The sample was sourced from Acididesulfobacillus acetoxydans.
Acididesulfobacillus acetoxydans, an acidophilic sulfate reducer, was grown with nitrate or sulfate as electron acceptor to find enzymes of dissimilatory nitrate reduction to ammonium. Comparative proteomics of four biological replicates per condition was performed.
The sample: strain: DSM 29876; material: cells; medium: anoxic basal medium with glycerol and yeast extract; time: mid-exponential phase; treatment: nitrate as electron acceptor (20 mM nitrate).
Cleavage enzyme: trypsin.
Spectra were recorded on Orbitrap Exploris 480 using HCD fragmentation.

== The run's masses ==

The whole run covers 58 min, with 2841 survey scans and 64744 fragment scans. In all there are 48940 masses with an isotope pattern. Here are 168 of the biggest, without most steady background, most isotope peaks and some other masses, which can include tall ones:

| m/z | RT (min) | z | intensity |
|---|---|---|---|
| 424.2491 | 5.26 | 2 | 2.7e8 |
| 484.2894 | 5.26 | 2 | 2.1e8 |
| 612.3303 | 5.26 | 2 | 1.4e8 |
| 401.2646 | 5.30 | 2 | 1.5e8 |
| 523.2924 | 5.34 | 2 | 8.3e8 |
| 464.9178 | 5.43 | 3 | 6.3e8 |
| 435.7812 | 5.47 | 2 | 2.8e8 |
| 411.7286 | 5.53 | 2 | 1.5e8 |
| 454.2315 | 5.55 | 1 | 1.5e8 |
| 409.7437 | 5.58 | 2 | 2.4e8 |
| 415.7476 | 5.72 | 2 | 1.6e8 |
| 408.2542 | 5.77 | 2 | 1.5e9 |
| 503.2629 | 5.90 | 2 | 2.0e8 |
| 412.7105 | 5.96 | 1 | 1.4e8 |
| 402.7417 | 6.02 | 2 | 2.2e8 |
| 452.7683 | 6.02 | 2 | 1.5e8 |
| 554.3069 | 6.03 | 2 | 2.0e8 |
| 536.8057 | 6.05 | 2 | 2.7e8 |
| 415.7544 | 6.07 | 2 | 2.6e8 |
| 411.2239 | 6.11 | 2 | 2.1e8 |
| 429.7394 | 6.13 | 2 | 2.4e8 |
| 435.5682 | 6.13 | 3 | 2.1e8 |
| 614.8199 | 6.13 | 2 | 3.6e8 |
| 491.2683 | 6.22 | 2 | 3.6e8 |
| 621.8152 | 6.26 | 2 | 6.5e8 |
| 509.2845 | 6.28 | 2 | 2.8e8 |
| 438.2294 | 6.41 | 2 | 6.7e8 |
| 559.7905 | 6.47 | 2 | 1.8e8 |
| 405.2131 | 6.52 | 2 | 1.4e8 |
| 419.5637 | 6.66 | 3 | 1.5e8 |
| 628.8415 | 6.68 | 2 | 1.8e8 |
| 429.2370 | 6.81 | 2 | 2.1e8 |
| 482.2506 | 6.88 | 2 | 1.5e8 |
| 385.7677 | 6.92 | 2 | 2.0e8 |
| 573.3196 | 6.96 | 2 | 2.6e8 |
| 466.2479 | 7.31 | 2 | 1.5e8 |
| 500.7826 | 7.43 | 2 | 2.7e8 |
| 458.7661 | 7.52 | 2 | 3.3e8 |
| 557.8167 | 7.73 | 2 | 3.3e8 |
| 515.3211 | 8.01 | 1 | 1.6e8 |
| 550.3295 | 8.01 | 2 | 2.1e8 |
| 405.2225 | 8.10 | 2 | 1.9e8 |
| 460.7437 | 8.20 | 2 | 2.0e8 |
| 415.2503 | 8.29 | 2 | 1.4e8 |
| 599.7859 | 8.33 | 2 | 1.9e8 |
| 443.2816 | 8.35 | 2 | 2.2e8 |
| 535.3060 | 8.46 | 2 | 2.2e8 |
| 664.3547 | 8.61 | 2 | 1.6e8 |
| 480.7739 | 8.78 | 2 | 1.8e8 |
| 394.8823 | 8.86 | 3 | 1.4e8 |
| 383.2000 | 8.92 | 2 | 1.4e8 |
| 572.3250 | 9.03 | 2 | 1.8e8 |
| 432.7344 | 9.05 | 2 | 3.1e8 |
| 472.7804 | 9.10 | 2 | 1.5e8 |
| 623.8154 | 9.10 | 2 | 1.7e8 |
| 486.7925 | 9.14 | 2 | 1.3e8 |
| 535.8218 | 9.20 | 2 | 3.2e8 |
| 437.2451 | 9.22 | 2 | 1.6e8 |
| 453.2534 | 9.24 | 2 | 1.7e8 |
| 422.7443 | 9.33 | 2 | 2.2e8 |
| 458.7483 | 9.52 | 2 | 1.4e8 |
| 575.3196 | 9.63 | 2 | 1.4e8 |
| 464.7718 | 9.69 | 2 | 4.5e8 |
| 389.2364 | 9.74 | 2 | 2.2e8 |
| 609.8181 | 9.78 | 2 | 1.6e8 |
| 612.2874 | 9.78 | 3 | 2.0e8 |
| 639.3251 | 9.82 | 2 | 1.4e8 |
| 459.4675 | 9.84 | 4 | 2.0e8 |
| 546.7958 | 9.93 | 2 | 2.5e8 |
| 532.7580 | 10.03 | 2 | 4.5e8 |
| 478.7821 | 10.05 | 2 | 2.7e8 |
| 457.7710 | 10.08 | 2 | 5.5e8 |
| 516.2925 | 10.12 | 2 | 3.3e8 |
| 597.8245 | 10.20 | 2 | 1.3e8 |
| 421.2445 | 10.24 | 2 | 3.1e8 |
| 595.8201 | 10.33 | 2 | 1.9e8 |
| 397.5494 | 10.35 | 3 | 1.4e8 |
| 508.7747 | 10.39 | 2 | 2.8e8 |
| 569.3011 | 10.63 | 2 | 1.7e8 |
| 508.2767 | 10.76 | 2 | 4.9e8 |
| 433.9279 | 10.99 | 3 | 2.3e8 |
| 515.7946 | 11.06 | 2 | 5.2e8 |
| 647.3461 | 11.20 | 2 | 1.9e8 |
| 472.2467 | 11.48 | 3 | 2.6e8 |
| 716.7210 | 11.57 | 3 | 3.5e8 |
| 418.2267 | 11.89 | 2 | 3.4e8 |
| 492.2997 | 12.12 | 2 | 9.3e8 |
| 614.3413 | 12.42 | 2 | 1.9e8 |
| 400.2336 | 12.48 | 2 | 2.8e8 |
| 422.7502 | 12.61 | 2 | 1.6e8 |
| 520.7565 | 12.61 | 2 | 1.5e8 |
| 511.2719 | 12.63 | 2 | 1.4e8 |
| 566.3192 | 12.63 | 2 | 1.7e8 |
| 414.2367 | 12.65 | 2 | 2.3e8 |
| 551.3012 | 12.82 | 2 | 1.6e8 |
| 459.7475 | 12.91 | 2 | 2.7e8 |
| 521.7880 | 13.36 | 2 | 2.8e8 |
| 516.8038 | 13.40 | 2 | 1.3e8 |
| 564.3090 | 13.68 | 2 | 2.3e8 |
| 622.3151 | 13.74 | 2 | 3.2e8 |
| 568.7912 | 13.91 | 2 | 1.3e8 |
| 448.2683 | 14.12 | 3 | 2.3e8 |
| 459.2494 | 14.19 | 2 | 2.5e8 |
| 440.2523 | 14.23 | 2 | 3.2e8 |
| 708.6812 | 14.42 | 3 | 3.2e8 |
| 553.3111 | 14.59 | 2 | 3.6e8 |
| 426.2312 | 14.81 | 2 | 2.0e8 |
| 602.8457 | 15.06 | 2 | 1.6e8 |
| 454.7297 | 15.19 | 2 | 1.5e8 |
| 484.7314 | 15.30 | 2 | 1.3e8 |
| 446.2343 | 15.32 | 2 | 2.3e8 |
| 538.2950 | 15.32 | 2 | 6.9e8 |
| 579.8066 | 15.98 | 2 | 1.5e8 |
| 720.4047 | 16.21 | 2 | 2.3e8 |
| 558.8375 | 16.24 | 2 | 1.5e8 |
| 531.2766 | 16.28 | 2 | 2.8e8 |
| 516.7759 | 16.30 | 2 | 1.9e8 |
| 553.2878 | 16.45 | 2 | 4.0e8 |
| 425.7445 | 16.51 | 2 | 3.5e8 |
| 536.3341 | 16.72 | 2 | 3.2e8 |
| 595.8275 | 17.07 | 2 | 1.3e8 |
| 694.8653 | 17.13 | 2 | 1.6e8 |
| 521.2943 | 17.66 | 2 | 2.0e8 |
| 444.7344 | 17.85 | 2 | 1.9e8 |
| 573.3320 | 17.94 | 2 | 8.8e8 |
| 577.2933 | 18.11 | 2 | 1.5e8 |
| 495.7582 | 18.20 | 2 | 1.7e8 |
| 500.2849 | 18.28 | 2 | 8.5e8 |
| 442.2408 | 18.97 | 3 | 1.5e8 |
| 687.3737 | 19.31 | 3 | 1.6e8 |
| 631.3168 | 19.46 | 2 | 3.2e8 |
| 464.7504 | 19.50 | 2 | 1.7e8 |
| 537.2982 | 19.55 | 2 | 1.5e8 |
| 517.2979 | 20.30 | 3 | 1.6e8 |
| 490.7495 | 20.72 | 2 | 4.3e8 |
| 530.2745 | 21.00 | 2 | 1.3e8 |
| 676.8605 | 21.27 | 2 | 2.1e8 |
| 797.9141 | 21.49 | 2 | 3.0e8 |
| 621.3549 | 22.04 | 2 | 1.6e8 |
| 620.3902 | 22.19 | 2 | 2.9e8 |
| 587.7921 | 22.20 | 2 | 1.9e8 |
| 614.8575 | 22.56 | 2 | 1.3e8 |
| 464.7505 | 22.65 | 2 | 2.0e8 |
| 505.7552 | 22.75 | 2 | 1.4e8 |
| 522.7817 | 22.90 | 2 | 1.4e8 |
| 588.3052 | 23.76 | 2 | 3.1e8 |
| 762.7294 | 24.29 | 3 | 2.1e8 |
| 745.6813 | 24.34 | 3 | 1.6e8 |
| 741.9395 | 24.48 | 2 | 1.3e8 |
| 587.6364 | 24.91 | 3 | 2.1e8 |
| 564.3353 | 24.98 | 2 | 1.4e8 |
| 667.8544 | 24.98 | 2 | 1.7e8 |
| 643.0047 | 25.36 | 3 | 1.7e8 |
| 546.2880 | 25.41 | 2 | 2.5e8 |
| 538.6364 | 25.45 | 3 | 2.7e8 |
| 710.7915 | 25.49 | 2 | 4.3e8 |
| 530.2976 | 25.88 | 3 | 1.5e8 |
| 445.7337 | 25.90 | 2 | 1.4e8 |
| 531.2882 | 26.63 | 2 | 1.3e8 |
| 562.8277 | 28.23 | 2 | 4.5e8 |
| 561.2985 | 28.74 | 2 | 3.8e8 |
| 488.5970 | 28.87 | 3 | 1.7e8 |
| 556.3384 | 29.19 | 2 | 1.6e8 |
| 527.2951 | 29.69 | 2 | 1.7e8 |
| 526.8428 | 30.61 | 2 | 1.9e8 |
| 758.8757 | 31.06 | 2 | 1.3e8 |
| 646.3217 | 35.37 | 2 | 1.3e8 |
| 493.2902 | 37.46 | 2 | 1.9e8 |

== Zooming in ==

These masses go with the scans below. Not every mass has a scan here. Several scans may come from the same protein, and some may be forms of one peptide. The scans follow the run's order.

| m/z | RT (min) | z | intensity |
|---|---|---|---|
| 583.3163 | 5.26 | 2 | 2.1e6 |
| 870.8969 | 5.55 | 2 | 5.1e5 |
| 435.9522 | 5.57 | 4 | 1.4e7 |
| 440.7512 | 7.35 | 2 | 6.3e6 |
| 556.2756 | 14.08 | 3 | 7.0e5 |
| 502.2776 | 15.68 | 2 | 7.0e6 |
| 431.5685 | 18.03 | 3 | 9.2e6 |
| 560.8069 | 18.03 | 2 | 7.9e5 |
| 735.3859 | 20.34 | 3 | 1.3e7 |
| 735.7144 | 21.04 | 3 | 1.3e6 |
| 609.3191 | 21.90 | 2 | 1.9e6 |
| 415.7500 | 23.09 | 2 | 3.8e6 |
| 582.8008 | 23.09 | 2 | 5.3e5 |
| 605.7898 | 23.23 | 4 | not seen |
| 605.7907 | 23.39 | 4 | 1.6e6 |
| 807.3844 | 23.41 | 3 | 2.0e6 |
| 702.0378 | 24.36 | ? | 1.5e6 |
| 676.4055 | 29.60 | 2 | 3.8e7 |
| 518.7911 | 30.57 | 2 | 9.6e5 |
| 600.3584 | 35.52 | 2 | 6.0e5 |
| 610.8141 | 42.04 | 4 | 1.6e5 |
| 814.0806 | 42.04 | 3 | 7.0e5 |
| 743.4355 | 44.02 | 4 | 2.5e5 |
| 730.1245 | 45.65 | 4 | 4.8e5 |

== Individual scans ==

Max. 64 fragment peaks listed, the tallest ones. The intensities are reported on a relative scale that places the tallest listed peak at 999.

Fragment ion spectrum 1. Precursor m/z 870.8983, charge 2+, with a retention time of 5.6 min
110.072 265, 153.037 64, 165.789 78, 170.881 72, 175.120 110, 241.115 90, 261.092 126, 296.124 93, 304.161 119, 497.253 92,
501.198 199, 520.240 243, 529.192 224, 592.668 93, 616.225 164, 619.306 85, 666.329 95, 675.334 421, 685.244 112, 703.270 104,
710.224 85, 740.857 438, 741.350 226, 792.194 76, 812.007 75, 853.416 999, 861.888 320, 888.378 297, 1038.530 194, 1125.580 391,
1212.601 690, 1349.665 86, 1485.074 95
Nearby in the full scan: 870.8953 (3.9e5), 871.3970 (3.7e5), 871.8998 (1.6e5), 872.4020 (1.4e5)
Leading candidate: MEMHSSGKPHVSEER (0.99)
Protein: Ferredoxin (DEACI_1613, A0A8S0X4P3)
Assignments:
ion	m/z
imm. H	110.07
y1	175.12
b2	261.09
y2	304.16
a4	501.20
y4	520.24
b4	529.19
b5	616.23
y5	619.31
y12-H2O^2	666.33
y12^2	675.33
b6-H2O	685.24
y13^2	740.86
y7	853.42
precursor-H2O^2	861.89
b8	888.38
y9	1038.53
y10	1125.58
y11	1212.60
y12	1349.67

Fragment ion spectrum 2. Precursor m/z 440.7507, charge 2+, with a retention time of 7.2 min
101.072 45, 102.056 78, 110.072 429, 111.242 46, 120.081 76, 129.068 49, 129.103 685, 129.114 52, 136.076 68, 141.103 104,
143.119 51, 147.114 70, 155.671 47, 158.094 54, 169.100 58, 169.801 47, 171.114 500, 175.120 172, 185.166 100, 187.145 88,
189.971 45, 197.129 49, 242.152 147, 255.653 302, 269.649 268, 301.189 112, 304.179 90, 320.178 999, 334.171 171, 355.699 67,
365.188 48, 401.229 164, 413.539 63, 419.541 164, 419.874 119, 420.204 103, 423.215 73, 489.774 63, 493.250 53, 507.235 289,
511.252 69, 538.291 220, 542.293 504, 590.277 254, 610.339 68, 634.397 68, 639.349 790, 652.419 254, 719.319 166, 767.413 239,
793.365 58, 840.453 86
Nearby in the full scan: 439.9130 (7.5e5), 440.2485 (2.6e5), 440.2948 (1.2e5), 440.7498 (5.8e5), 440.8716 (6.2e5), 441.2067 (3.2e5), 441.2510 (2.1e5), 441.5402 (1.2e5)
Leading candidate: unknown

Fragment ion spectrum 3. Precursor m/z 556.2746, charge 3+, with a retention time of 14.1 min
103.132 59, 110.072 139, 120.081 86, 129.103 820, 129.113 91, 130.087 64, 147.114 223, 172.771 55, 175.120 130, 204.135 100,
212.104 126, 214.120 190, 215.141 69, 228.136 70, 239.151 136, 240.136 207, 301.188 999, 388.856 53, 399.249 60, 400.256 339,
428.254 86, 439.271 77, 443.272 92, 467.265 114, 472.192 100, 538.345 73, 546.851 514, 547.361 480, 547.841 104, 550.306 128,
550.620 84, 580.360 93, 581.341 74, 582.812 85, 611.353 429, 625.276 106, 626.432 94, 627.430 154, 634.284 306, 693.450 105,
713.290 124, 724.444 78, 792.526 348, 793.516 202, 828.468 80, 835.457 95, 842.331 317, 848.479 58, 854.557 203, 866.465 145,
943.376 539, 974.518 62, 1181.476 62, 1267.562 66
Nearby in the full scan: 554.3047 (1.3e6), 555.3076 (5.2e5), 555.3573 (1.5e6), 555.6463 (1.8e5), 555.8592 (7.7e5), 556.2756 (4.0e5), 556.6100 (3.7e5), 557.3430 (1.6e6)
Leading candidate: no peptide assigned

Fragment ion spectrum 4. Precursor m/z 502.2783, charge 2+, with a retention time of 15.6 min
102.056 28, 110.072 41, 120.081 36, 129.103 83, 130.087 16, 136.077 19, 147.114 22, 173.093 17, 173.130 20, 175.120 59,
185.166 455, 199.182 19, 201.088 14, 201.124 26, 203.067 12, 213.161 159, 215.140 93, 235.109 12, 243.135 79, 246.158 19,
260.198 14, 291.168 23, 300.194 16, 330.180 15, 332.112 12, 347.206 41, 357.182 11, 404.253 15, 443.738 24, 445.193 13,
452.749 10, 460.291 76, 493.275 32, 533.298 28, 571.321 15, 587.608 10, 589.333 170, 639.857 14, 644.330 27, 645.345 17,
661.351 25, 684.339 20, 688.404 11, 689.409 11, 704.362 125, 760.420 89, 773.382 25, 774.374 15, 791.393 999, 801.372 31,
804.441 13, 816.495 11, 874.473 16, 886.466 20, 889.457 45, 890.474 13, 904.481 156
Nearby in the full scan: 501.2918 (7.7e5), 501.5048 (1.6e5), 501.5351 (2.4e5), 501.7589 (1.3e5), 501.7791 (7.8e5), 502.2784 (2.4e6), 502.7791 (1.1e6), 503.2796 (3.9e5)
Leading candidate: VLSDELTAR (0.99)
Protein: ATP synthase subunit alpha (atpA, A0A8S0W1Q7)
Assignments:
ion	m/z
imm. E	102.06
internal TA	173.09
internal LS-CO	173.13
y1	175.12
a2	185.17
internal LS	201.12
internal SD	203.07
b2	213.16
internal LT	215.14
internal EL	243.14
y2	246.16
b3	300.19
y3-NH3	330.18
internal SDE	332.11
y3	347.21
y8-H2O^2	443.74
internal LSDE	445.19
y4	460.29
precursor-H2O^2	493.28
y5-H2O	571.32
y5	589.33
y6	704.36
y7-H2O	773.38
y7-NH3	774.37
y7	791.39
y8-H2O	886.47
y8	904.48

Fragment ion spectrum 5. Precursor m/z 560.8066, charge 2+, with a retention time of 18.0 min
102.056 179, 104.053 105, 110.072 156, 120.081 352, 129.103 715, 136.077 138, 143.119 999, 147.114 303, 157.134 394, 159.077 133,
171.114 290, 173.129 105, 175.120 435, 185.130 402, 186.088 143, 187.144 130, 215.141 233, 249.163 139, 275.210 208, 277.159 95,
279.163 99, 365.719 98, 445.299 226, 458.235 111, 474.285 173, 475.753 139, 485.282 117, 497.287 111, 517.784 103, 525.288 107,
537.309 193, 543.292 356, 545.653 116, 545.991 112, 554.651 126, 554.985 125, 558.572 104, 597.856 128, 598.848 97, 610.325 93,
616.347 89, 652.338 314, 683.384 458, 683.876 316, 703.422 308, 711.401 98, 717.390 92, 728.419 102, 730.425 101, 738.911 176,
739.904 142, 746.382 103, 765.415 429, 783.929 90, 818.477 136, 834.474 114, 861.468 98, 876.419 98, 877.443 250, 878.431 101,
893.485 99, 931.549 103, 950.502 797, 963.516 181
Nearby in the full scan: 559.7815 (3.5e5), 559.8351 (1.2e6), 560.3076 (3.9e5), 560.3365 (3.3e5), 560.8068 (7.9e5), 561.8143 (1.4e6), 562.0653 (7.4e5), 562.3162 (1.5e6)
Leading candidate: GIGQIDFDKK (0.99)
Protein: Ferredoxin (DEACI_1613, A0A8S0X4P3)
Assignments:
ion	m/z
imm. F	120.08
y1-H2O	129.10
a2	143.12
y1	147.11
b2	171.11
y2	275.21
y8^2	475.75
y4	537.31
y5	652.34
y6	765.42
y7	893.49
y8	950.50

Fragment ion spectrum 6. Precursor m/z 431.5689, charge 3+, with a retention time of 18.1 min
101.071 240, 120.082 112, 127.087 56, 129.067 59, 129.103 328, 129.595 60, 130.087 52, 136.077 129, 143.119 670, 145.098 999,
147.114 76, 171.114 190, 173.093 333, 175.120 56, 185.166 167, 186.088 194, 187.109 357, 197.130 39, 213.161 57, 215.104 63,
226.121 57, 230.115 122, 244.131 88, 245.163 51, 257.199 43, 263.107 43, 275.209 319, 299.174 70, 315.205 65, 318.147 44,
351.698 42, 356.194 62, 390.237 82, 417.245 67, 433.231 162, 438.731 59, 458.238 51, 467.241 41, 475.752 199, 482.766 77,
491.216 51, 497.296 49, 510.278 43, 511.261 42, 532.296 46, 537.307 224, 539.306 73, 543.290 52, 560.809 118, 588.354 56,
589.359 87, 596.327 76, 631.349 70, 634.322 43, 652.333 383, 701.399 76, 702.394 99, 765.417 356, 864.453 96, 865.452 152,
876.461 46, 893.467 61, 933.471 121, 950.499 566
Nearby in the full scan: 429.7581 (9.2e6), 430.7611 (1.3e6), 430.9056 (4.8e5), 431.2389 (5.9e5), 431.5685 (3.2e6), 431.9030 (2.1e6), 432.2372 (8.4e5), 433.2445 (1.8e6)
Against scan 5, the neutral mass is about 172.09 Da heavier. The two peak together, so the shorter may have broken off the longer in the ion source. Shared peaks include that scan's y1, y2, y4, y5, y6, y8 and y8^2.
Leading candidate: TAGIGQIDFDKK (0.99)
Protein: Ferredoxin (DEACI_1613, A0A8S0X4P3)
Assignments:
ion	m/z
imm. Q	101.07
imm. F	120.08
internal AG	129.07
y1-H2O	129.10
y2-NH3^2	129.60
y1-NH3	130.09
internal GI-CO	143.12
a2	145.10
y1	147.11
internal GI	171.11
b2	173.09
internal GQ	186.09
y3-NH3^2	187.11
b3	230.12
internal DK	244.13
y2-H2O	257.20
internal DF	263.11
y2	275.21
internal IGQ	299.17
internal GIGQ	356.19
y3	390.24
y7-NH3^2	438.73
y8-NH3^2	467.24
y8^2	475.75
internal IDFD	491.22
y9^2	532.30
y4	537.31
y10^2	560.81
y11^2	596.33
y5-H2O	634.32
y5	652.33
y6	765.42
y8-NH3	933.47
y8	950.50

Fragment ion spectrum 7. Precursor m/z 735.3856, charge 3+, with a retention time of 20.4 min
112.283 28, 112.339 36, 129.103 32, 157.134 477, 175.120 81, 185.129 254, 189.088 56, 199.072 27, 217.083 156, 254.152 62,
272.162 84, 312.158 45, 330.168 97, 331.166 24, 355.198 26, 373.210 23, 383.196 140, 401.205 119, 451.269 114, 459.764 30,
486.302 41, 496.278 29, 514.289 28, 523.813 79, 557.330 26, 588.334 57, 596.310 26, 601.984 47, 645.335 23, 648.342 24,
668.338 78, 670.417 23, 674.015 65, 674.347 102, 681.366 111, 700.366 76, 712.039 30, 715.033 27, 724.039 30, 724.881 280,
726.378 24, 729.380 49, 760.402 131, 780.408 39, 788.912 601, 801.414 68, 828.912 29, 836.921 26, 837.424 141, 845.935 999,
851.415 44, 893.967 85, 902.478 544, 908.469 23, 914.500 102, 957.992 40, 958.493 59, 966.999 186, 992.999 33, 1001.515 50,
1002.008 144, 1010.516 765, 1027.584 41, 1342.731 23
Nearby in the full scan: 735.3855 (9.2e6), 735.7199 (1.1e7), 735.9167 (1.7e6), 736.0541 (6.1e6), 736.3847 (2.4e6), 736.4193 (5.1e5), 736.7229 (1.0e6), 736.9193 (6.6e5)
Leading candidate: ALSELNGASGEEKPVRDYLR (0.99)
Protein: Peptidase M42, domain 2 (DEACI_2552, A0A8S0WGH0)
Assignments:
ion	m/z
a2	157.13
y1	175.12
b2	185.13
internal SE-CO	189.09
internal SE-H2O	199.07
internal SE	217.08
b3-H2O	254.15
b3	272.16
internal LSE-H2O	312.16
internal LSE	330.17
internal EKP	355.20
a4	373.21
b4-H2O	383.20
b4	401.21
y3	451.27
y7^2	459.76
b5-H2O	496.28
b5	514.29
y8^2	523.81
y9^2	588.33
y18^3	674.02
y18^3 isotope	674.35
y11^2	681.37
y12^2	724.88
precursor-H2O^3	729.38
y13^2	760.40
y14^2	788.91
y15-H2O^2	836.92
y15-NH3^2	837.42
y15^2	845.94
y16-NH3^2	893.97
y16^2	902.48
y17-H2O^2	957.99
y17-NH3^2	958.49
y17^2	967.00
y18-H2O^2	1001.52
y18-NH3^2	1002.01
y18^2	1010.52
Another precursor seems to contribute: KSDLILTPAEVER, 2+, precursor 735.92. Ions: b3 331.17, b5 557.33, b6 670.42, y6 700.37, y7 801.41, y8 914.50, y9 1027.58, y12 1342.73

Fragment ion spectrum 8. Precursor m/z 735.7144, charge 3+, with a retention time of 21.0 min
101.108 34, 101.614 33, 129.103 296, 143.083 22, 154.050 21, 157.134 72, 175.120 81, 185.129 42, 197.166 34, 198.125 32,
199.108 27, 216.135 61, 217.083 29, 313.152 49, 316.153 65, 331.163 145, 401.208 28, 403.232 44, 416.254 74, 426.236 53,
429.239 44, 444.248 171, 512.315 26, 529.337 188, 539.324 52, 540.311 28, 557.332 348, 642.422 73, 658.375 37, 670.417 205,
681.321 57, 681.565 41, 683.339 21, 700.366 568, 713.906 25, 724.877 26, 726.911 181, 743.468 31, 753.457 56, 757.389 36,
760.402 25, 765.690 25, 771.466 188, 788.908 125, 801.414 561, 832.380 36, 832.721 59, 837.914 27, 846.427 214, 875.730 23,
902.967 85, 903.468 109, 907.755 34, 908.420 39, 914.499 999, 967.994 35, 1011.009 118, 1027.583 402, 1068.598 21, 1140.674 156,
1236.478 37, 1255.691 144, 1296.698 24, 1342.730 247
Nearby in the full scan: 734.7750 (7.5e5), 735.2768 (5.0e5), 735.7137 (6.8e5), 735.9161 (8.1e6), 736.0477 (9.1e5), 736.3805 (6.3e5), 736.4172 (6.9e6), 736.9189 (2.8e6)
Compared with scan 7, the neutral mass is about 0.99 Da heavier. Recurring here: scan 7's b2, b4, y1, y12^2, y13^2 and y14^2. Moved by the same mass, divided by the ion's charge: that scan's y15^2 to 846.43, y16^2 to 902.97, y18^2 to 1011.01.
Leading candidate: ALSELN[Deamidated]GASGEEKPVRDYLR (0.90)
Protein: Peptidase M42, domain 2 (DEACI_2552, A0A8S0WGH0)
Assignments:
ion	m/z
imm. K	101.11
a2	157.13
y1	175.12
b2	185.13
b4	401.21
y12^2	724.88
b8	757.39
y13^2	760.40
y14^2	788.91
y15-NH3^2	837.91
y15^2	846.43
y16^2	902.97
y16^2 isotope	903.47
y18^2	1011.01

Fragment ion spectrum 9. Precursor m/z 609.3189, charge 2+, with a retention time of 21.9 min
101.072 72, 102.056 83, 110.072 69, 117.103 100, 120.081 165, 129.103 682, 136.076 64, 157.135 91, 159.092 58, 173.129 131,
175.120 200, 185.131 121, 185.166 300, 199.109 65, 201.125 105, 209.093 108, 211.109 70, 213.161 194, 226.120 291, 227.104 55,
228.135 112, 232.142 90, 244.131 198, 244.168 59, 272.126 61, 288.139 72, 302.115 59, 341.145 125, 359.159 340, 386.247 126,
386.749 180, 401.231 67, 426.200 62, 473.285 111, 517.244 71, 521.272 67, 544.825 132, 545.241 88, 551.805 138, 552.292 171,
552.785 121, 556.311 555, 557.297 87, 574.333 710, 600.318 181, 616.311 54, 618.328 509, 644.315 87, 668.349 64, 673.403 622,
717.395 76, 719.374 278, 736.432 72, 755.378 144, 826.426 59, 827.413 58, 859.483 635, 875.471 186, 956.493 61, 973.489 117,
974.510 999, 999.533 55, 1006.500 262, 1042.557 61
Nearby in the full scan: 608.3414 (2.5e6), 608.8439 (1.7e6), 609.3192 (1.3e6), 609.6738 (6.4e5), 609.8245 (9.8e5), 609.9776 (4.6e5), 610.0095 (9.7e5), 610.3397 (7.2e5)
Leading candidate: DKDWVTQLGR (0.99)
Protein: Peptidase M42, domain 2 (DEACI_2552, A0A8S0WGH0)
Assignments:
ion	m/z
imm. Q	101.07
imm. W	159.09
internal VT-CO	173.13
y1	175.12
internal VT	201.13
b2-H2O	226.12
b2-NH3	227.10
y2	232.14
b2	244.13
internal DW	302.12
b3-H2O	341.15
b3	359.16
y4	473.29
a4	517.24
b4	545.24
y9^2	551.81
y5	574.33
precursor-H2O^2	600.32
a5	616.31
b5	644.32
y6	673.40
y7	859.48
y8-H2O	956.49
y8	974.51

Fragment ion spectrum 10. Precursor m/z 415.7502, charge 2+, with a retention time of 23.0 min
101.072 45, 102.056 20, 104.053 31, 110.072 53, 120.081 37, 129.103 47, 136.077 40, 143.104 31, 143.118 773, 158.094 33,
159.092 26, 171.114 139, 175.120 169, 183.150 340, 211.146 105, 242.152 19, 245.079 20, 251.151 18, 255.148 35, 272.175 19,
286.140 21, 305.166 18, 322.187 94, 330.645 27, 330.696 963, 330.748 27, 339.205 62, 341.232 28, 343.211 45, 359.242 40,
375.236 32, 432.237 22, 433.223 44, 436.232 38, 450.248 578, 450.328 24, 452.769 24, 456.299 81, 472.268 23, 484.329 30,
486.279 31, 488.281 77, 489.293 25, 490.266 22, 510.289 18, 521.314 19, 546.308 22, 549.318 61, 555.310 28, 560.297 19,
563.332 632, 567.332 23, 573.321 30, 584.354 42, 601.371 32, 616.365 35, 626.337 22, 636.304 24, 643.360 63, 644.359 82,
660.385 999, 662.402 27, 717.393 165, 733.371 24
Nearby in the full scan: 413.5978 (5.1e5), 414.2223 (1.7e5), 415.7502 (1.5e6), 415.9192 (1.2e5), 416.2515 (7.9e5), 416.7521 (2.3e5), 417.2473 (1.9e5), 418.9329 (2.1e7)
Leading candidate: GIPLQFR (0.99)
Protein: Peptidase M42, domain 2 (DEACI_2552, A0A8S0WGH0)
Assignments:
ion	m/z
imm. Q	101.07
imm. F	120.08
a2	143.12
y1-NH3	158.09
b2	171.11
y1	175.12
internal IP-CO	183.15
internal IP	211.15
internal LQ	242.15
y2-NH3	305.17
y2	322.19
y5^2	330.70
internal PLQ	339.21
y3-H2O	432.24
y3-NH3	433.22
y3	450.25
y4-NH3	546.31
y4	563.33
y5-NH3	643.36
y5	660.39
Another precursor seems to contribute: RALMTALEIAR, 3+, precursor 415.58. Ions: b3 341.23, y3 359.24, y4 488.28, b5 573.32, y5 601.37, b6 644.36

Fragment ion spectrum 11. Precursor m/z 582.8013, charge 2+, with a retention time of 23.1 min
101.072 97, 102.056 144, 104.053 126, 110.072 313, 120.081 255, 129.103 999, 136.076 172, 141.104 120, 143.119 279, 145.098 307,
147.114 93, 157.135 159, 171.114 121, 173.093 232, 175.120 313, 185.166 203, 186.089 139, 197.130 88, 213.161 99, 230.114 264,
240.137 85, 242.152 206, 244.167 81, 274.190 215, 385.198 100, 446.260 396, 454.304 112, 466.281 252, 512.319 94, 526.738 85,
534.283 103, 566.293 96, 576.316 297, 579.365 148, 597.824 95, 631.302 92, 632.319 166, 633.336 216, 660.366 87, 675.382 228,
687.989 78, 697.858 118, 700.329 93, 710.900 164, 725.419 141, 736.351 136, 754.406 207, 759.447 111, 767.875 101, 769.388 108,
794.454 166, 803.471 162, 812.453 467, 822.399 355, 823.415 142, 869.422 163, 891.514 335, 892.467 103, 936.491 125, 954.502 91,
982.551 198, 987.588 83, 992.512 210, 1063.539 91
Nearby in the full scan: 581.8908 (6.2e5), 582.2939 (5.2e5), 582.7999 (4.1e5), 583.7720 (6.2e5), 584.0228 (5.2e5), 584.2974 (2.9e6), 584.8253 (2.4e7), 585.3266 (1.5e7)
Compared with scan 6, this peptide measures about 128.10 Da lighter. The peaks in common include that scan's b2, b3 and y1. Moved by the same mass: scan 6's y8 to 822.40 (y7 here).
Leading candidate: TAGIGQIDFDK (0.99)
Protein: Ferredoxin (DEACI_1613, A0A8S0X4P3)
Assignments:
ion	m/z
imm. Q	101.07
imm. F	120.08
y1-H2O	129.10
a2	145.10
y1	147.11
b2	173.09
b3	230.11
y7	822.40
y9	992.51
y10	1063.54

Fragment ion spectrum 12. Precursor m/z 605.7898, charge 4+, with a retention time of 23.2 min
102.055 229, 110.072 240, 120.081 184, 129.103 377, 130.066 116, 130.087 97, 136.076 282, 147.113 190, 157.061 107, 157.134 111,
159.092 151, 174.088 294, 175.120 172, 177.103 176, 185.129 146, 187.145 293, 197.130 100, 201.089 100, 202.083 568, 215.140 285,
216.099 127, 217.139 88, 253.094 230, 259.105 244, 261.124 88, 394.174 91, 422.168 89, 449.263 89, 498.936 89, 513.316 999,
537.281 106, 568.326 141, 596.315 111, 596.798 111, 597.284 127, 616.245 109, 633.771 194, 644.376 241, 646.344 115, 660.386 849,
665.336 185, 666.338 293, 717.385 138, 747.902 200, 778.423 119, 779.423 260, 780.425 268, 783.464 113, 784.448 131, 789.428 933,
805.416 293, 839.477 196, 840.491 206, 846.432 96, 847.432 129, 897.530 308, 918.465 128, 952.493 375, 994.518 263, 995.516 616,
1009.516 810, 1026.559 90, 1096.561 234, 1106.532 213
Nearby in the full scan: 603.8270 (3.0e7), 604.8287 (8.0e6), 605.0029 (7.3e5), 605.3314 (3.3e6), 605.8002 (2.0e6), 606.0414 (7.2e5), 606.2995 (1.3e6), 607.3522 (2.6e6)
Leading candidate: DHFTDVHPTTDWEGTINHAVK (0.90)
Protein: Ferredoxin (DEACI_1613, A0A8S0X4P3)
Assignments:
ion	m/z
imm. E	102.06
imm. H	110.07
imm. F	120.08
y1-H2O	129.10
y1-NH3	130.09
y1	147.11
imm. W	159.09
b2	253.09
y5	568.33
b5	616.25
b11^2	633.77
y8	839.48

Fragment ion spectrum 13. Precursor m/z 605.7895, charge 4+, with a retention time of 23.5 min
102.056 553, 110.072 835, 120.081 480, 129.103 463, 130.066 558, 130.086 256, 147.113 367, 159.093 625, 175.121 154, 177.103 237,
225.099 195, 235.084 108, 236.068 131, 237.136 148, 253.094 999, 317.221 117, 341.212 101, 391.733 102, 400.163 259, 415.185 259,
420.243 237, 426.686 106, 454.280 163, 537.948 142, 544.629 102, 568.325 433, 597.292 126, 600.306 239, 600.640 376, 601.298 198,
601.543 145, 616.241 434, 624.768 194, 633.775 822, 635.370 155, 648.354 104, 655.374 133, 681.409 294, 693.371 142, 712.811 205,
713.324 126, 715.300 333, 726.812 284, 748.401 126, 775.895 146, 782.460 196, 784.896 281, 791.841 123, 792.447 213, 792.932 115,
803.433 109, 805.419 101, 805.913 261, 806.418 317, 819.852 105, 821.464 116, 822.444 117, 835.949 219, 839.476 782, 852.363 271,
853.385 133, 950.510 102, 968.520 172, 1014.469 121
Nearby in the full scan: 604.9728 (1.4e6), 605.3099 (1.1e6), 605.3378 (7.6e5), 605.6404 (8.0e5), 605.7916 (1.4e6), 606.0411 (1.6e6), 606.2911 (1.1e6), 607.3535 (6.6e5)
The same precursor as scan 12 and at about the same time. Recurring here: that scan's b2, b5, b11^2, y1, y5 and y8.
Leading candidate: DHFTDVHPTTDWEGTINHAVK (0.99)
Protein: Ferredoxin (DEACI_1613, A0A8S0X4P3)
Assignments:
ion	m/z
imm. E	102.06
imm. H	110.07
imm. F	120.08
y1-H2O	129.10
y1-NH3	130.09
y1	147.11
imm. W	159.09
a2	225.10
b2-H2O	235.08
internal VH	237.14
b2	253.09
y3	317.22
y6^2	341.21
y7^2	391.73
b3	400.16
internal PTTD	415.19
y8^2	420.24
b7^2	426.69
y4	454.28
y5	568.33
precursor-H2O^4	601.30
precursor-NH3^4	601.54
b5	616.24
b11-H2O^2	624.77
b11^2	633.78
y6	681.41
b6	715.30
b12^2	726.81
y14-H2O^2	775.90
y7	782.46
y14^2	784.90
b14^2	819.85
y8-H2O	821.46
y8-NH3	822.44
y8	839.48
b7	852.36
y9-H2O	950.51
y9	968.52

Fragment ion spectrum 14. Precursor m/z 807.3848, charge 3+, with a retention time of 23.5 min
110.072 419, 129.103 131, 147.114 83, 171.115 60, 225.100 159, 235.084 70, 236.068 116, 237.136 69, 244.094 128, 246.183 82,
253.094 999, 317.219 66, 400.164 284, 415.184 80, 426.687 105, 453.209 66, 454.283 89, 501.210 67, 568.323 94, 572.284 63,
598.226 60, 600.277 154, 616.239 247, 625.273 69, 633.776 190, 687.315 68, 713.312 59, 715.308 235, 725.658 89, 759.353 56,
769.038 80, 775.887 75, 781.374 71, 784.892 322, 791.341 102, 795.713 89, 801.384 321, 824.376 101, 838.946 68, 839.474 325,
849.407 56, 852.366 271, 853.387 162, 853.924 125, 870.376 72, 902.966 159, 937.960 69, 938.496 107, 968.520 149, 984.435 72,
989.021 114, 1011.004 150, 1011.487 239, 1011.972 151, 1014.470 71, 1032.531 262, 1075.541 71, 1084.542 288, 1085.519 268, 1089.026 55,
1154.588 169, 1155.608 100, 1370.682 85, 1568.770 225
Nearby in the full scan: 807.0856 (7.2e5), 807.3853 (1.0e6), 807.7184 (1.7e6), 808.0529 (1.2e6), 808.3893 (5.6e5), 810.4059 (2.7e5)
The same neutral mass as scan 12, in a different charge state and at about the same time. Recurring here: scan 12's b2, b5, b11^2, y1, y5 and y8.
Leading candidate: DHFTDVHPTTDWEGTINHAVK (0.99)
Protein: Ferredoxin (DEACI_1613, A0A8S0X4P3)
Assignments:
ion	m/z
imm. H	110.07
y1-H2O	129.10
y1	147.11
internal AV	171.12
a2	225.10
b2-H2O	235.08
internal VH	237.14
y2	246.18
b2	253.09
y3	317.22
b3	400.16
internal PTTD	415.18
b7^2	426.69
internal TDVH	453.21
y4	454.28
b4	501.21
y5	568.32
b5-H2O	598.23
b5	616.24
b11^2	633.78
a6	687.32
b6	715.31
y20^3	769.04
y14-H2O^2	775.89
y14^2	784.89
b13^2	791.34
precursor-H2O^3	801.38
a7	824.38
y8	839.47
b7	852.37
b15^2	870.38
y16^2	902.97
y9	968.52
y18^2	1011.00
y19-H2O^2	1075.54
y19^2	1084.54
y10	1154.59
y12	1370.68
y14	1568.77

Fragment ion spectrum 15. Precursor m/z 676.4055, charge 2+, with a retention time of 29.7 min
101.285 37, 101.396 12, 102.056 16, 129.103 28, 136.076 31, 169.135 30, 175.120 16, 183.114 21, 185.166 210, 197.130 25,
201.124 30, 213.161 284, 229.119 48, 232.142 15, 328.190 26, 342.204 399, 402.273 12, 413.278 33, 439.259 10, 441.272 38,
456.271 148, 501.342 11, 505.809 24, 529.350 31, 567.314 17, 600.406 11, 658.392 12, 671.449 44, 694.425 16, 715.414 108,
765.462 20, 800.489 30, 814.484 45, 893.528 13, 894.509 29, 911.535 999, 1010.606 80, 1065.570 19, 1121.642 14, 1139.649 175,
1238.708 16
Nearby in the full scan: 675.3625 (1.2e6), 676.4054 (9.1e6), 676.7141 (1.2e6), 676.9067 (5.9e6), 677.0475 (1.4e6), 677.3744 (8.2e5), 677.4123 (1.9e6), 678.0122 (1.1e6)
Leading candidate: IVEVPVGEALIGR (0.99)
Protein: ATP synthase subunit alpha (atpA, A0A8S0W1Q7)
Assignments:
ion	m/z
imm. E	102.06
internal VP-CO	169.14
y1	175.12
a2	185.17
internal VP	197.13
internal VE-CO	201.12
b2	213.16
internal VE	229.12
y2	232.14
internal VEV	328.19
b3	342.20
a4	413.28
b4	441.27
y9^2	456.27
y10^2	505.81
y5	529.35
internal PVGEAL	567.31
y6	658.39
y7	715.41
y8	814.48
y9-H2O	893.53
y9	911.54
y10	1010.61
y11-H2O	1121.64
y11	1139.65
y12	1238.71
Another precursor seems to contribute: KPLLGNAAEGNYEAVVALAK, 3+, precursor 676.71. Ions: y4 402.27, y5 501.34, y7 671.45, b7 694.43, b8 765.46, y8 800.49, b9 894.51, b11 1065.57

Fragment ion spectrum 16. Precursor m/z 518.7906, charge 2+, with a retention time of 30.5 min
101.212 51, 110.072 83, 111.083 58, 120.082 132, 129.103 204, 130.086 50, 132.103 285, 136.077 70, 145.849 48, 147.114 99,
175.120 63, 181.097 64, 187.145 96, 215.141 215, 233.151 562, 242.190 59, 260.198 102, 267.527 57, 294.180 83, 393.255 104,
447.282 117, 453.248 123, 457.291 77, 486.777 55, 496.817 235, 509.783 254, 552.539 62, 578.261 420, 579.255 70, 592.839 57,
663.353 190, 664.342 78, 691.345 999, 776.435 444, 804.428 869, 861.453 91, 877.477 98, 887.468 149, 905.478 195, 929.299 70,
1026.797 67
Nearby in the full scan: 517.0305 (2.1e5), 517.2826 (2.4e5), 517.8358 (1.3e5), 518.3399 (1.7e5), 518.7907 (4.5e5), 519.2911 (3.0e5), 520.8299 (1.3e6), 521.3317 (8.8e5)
Leading candidate: REYELLTI (0.99)
Protein: Ferredoxin (DEACI_1613, A0A8S0X4P3)
Assignments:
ion	m/z
y1	132.10
imm. Y	136.08
y2-H2O	215.14
y2	233.15
precursor-H2O^2	509.78
b4	578.26
a5	663.35
b5	691.35
a6	776.44
b6	804.43
a7	877.48
b7-H2O	887.47
b7	905.48

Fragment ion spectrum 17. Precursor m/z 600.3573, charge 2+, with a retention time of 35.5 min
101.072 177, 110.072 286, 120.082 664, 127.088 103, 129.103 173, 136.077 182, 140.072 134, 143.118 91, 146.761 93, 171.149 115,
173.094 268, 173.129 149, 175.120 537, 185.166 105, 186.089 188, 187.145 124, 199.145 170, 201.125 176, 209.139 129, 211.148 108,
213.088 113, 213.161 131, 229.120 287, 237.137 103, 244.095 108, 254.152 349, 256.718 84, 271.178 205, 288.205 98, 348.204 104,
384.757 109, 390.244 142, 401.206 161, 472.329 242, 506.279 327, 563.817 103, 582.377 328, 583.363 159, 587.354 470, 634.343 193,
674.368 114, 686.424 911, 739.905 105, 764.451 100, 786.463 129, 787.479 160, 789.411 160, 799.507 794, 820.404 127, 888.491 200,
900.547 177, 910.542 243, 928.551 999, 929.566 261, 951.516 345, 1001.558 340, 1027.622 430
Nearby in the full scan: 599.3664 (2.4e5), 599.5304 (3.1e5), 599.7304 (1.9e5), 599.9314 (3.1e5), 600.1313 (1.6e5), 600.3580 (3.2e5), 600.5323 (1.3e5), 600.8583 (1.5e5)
Leading candidate: ATVELVDALLR (0.99)
Protein: Peptidase M42, domain 2 (DEACI_2552, A0A8S0WGH0)
Assignments:
ion	m/z
b2	173.09
internal TV-CO	173.13
y1	175.12
internal LV-CO	185.17
internal TV	201.13
internal LV	213.16
internal VE	229.12
b3-H2O	254.15
y2-NH3	271.18
y2	288.21
b4	401.21
y4	472.33
y5	587.35
y6	686.42
y7	799.51
y8-H2O	910.54
y8	928.55
y9	1027.62

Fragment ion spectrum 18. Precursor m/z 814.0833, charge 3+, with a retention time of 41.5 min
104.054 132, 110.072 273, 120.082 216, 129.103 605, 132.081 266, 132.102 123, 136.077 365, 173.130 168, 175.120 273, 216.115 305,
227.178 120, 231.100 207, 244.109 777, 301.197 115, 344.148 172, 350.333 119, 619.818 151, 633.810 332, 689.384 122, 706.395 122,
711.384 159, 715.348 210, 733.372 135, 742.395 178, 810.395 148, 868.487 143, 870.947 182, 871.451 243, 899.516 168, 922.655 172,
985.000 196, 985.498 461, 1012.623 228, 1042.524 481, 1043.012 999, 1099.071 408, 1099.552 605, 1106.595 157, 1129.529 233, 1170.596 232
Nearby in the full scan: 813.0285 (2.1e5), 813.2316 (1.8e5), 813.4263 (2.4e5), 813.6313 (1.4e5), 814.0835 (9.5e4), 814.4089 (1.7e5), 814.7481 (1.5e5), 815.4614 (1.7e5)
Leading candidate: GWIDDIDVDKIGKFEEEYLR (0.90)
Protein: ATP synthase subunit alpha (atpA, A0A8S0W1Q7)
Assignments:
ion	m/z
imm. F	120.08
imm. Y	136.08
y1	175.12
a2	216.12
b2	244.11
internal IDD	344.15
y10-NH3^2	633.81
y11^2	706.40
y14^2	870.95
y14^2 isotope	871.45
y16^2	985.00
y17^2	1042.52
y18^2	1099.07
y9	1170.60

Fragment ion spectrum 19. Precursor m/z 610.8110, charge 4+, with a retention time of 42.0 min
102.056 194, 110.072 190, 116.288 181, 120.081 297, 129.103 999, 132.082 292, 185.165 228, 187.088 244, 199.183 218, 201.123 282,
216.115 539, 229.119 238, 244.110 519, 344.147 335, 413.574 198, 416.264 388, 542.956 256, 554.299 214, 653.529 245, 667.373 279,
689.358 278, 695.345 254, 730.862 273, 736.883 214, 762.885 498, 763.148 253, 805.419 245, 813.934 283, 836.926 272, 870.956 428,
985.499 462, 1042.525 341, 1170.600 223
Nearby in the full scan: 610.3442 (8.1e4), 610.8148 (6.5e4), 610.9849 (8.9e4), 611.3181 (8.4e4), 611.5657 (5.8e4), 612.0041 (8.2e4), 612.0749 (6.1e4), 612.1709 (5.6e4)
Same neutral mass as scan 18, at another charge and at about the same time. The peaks in common include scan 18's b2, y9, y14^2 and y17^2.
Leading candidate: GWIDDIDVDKIGKFEEEYLR (0.60); another sequence or form (0.40)
Protein: ATP synthase subunit alpha (atpA, A0A8S0W1Q7), if the peptide is right
Assignments:
ion	m/z
imm. E	102.06
imm. F	120.08
a2	216.12
b2	244.11
internal IDD	344.15
y17^3	695.35
y14^2	870.96
y17^2	1042.53
y9	1170.60

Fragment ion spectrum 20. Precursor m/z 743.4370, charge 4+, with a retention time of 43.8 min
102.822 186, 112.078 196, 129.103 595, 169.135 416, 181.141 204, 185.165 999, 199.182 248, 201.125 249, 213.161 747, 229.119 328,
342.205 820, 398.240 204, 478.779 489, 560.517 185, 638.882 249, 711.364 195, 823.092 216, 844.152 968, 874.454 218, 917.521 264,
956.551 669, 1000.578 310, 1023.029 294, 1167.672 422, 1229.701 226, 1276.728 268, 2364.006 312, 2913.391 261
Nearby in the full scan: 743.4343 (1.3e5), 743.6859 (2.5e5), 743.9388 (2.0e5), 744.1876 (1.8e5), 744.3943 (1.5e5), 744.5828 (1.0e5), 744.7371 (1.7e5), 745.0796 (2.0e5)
Leading candidate: IVEVPVGEALIGRVVNALGQPIDGKGEIK (0.60); another sequence or form (0.40)
Protein: ATP synthase subunit alpha (atpA, A0A8S0W1Q7), if the peptide is right
Assignments:
ion	m/z
y1-H2O	129.10
a2	185.17
internal VE-CO	201.13
b2	213.16
internal VE	229.12
b3	342.21
y9^2	478.78
y25^3	844.15
y18-NH3^2	917.52
y9	956.55
y23^2	1167.67

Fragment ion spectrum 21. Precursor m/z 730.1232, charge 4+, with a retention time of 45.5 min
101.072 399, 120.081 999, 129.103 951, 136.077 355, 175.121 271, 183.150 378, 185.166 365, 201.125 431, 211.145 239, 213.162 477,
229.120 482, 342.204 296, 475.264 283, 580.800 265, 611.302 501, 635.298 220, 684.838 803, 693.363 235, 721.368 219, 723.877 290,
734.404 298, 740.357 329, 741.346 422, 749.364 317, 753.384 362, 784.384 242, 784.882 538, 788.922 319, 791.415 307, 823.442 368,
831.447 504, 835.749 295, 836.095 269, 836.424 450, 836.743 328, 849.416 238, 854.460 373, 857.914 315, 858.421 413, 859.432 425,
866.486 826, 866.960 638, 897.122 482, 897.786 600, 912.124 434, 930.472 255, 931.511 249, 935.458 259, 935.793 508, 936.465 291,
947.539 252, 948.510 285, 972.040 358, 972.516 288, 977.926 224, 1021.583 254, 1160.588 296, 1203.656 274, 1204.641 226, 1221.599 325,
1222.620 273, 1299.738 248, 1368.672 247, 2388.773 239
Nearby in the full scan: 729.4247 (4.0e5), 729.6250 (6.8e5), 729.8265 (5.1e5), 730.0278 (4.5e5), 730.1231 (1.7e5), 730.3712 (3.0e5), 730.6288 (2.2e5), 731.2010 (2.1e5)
Leading candidate: LDLASYRELAAFAQFGSDLDKMTQAR (0.90)
Protein: ATP synthase subunit alpha (atpA, A0A8S0W1Q7)
Assignments:
ion	m/z
imm. Q	101.07
imm. F	120.08
imm. Y	136.08
y1	175.12
a2	201.13
b2	229.12
b3	342.20
y4	475.26
y11^2	611.30
y12^2	684.84
y6	734.40
y13-NH3^2	740.36
y14^2	784.38
y22^3	835.75
y15^2	857.91
y15^2 isotope	858.42
y23^3	859.43
y24^3	897.12
b8-H2O	930.47
y25^3	935.46
y25^3 isotope	935.79
b11	1203.66
y11	1221.60
y12	1368.67

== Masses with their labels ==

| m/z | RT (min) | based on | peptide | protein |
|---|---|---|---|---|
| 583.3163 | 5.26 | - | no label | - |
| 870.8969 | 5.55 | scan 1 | MEMHSSGKPHVSEER | Ferredoxin (A0A8S0X4P3) |
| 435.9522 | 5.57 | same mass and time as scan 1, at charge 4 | MEMHSSGKPHVSEER | Ferredoxin (A0A8S0X4P3) |
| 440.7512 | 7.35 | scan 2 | no label | - |
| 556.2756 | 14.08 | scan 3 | no label | - |
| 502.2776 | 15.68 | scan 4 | VLSDELTAR | atpA |
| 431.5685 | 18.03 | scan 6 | TAGIGQIDFDKK | Ferredoxin (A0A8S0X4P3) |
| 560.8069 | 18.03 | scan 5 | GIGQIDFDKK | Ferredoxin (A0A8S0X4P3) |
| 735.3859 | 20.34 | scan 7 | ALSELNGASGEEKPVRDYLR | Peptidase M42, domain 2 (A0A8S0WGH0) |
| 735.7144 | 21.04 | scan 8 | ALSELN[Deamidated]GASGEEKPVRDYLR | Peptidase M42, domain 2 (A0A8S0WGH0) |
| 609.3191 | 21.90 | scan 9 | DKDWVTQLGR | Peptidase M42, domain 2 (A0A8S0WGH0) |
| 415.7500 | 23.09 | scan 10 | GIPLQFR | Peptidase M42, domain 2 (A0A8S0WGH0) |
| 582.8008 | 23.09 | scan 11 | TAGIGQIDFDK | Ferredoxin (A0A8S0X4P3) |
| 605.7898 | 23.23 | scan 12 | DHFTDVHPTTDWEGTINHAVK | Ferredoxin (A0A8S0X4P3) |
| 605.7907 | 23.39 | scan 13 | DHFTDVHPTTDWEGTINHAVK | Ferredoxin (A0A8S0X4P3) |
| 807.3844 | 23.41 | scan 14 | DHFTDVHPTTDWEGTINHAVK | Ferredoxin (A0A8S0X4P3) |
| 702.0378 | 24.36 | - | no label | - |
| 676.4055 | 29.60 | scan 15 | IVEVPVGEALIGR | atpA |
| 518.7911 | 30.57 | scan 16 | REYELLTI | Ferredoxin (A0A8S0X4P3) |
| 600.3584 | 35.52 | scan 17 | ATVELVDALLR | Peptidase M42, domain 2 (A0A8S0WGH0) |
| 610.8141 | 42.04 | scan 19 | GWIDDIDVDKIGKFEEEYLR (uncertain) | atpA, if the peptide is right |
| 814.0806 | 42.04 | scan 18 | GWIDDIDVDKIGKFEEEYLR | atpA |
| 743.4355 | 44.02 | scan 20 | IVEVPVGEALIGRVVNALGQPIDGKGEIK (uncertain) | atpA, if the peptide is right |
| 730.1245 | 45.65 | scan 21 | LDLASYRELAAFAQFGSDLDKMTQAR | atpA |

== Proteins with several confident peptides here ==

- Scans 1, 5, 6, 11, 12, 13, 14 and 16: 6 peptides of Ferredoxin (DEACI_1613, A0A8S0X4P3). These scans cover residues 29-40, 182-196, 335-355 and 361-368 of its 368 residues.
- Scans 4, 15, 18 and 21: 4 peptides of ATP synthase subunit alpha (atpA, A0A8S0W1Q7). These scans cover residues 99-111, 389-414, 448-467 and 485-493 of its 507 residues. Scans 19 and 20 may belong here too.
- Scans 7, 8, 9, 10 and 17: 4 peptides of Peptidase M42, domain 2 (DEACI_2552, A0A8S0WGH0). These scans cover residues 5-24, 233-242, 271-277 and 322-332 of its 338 residues.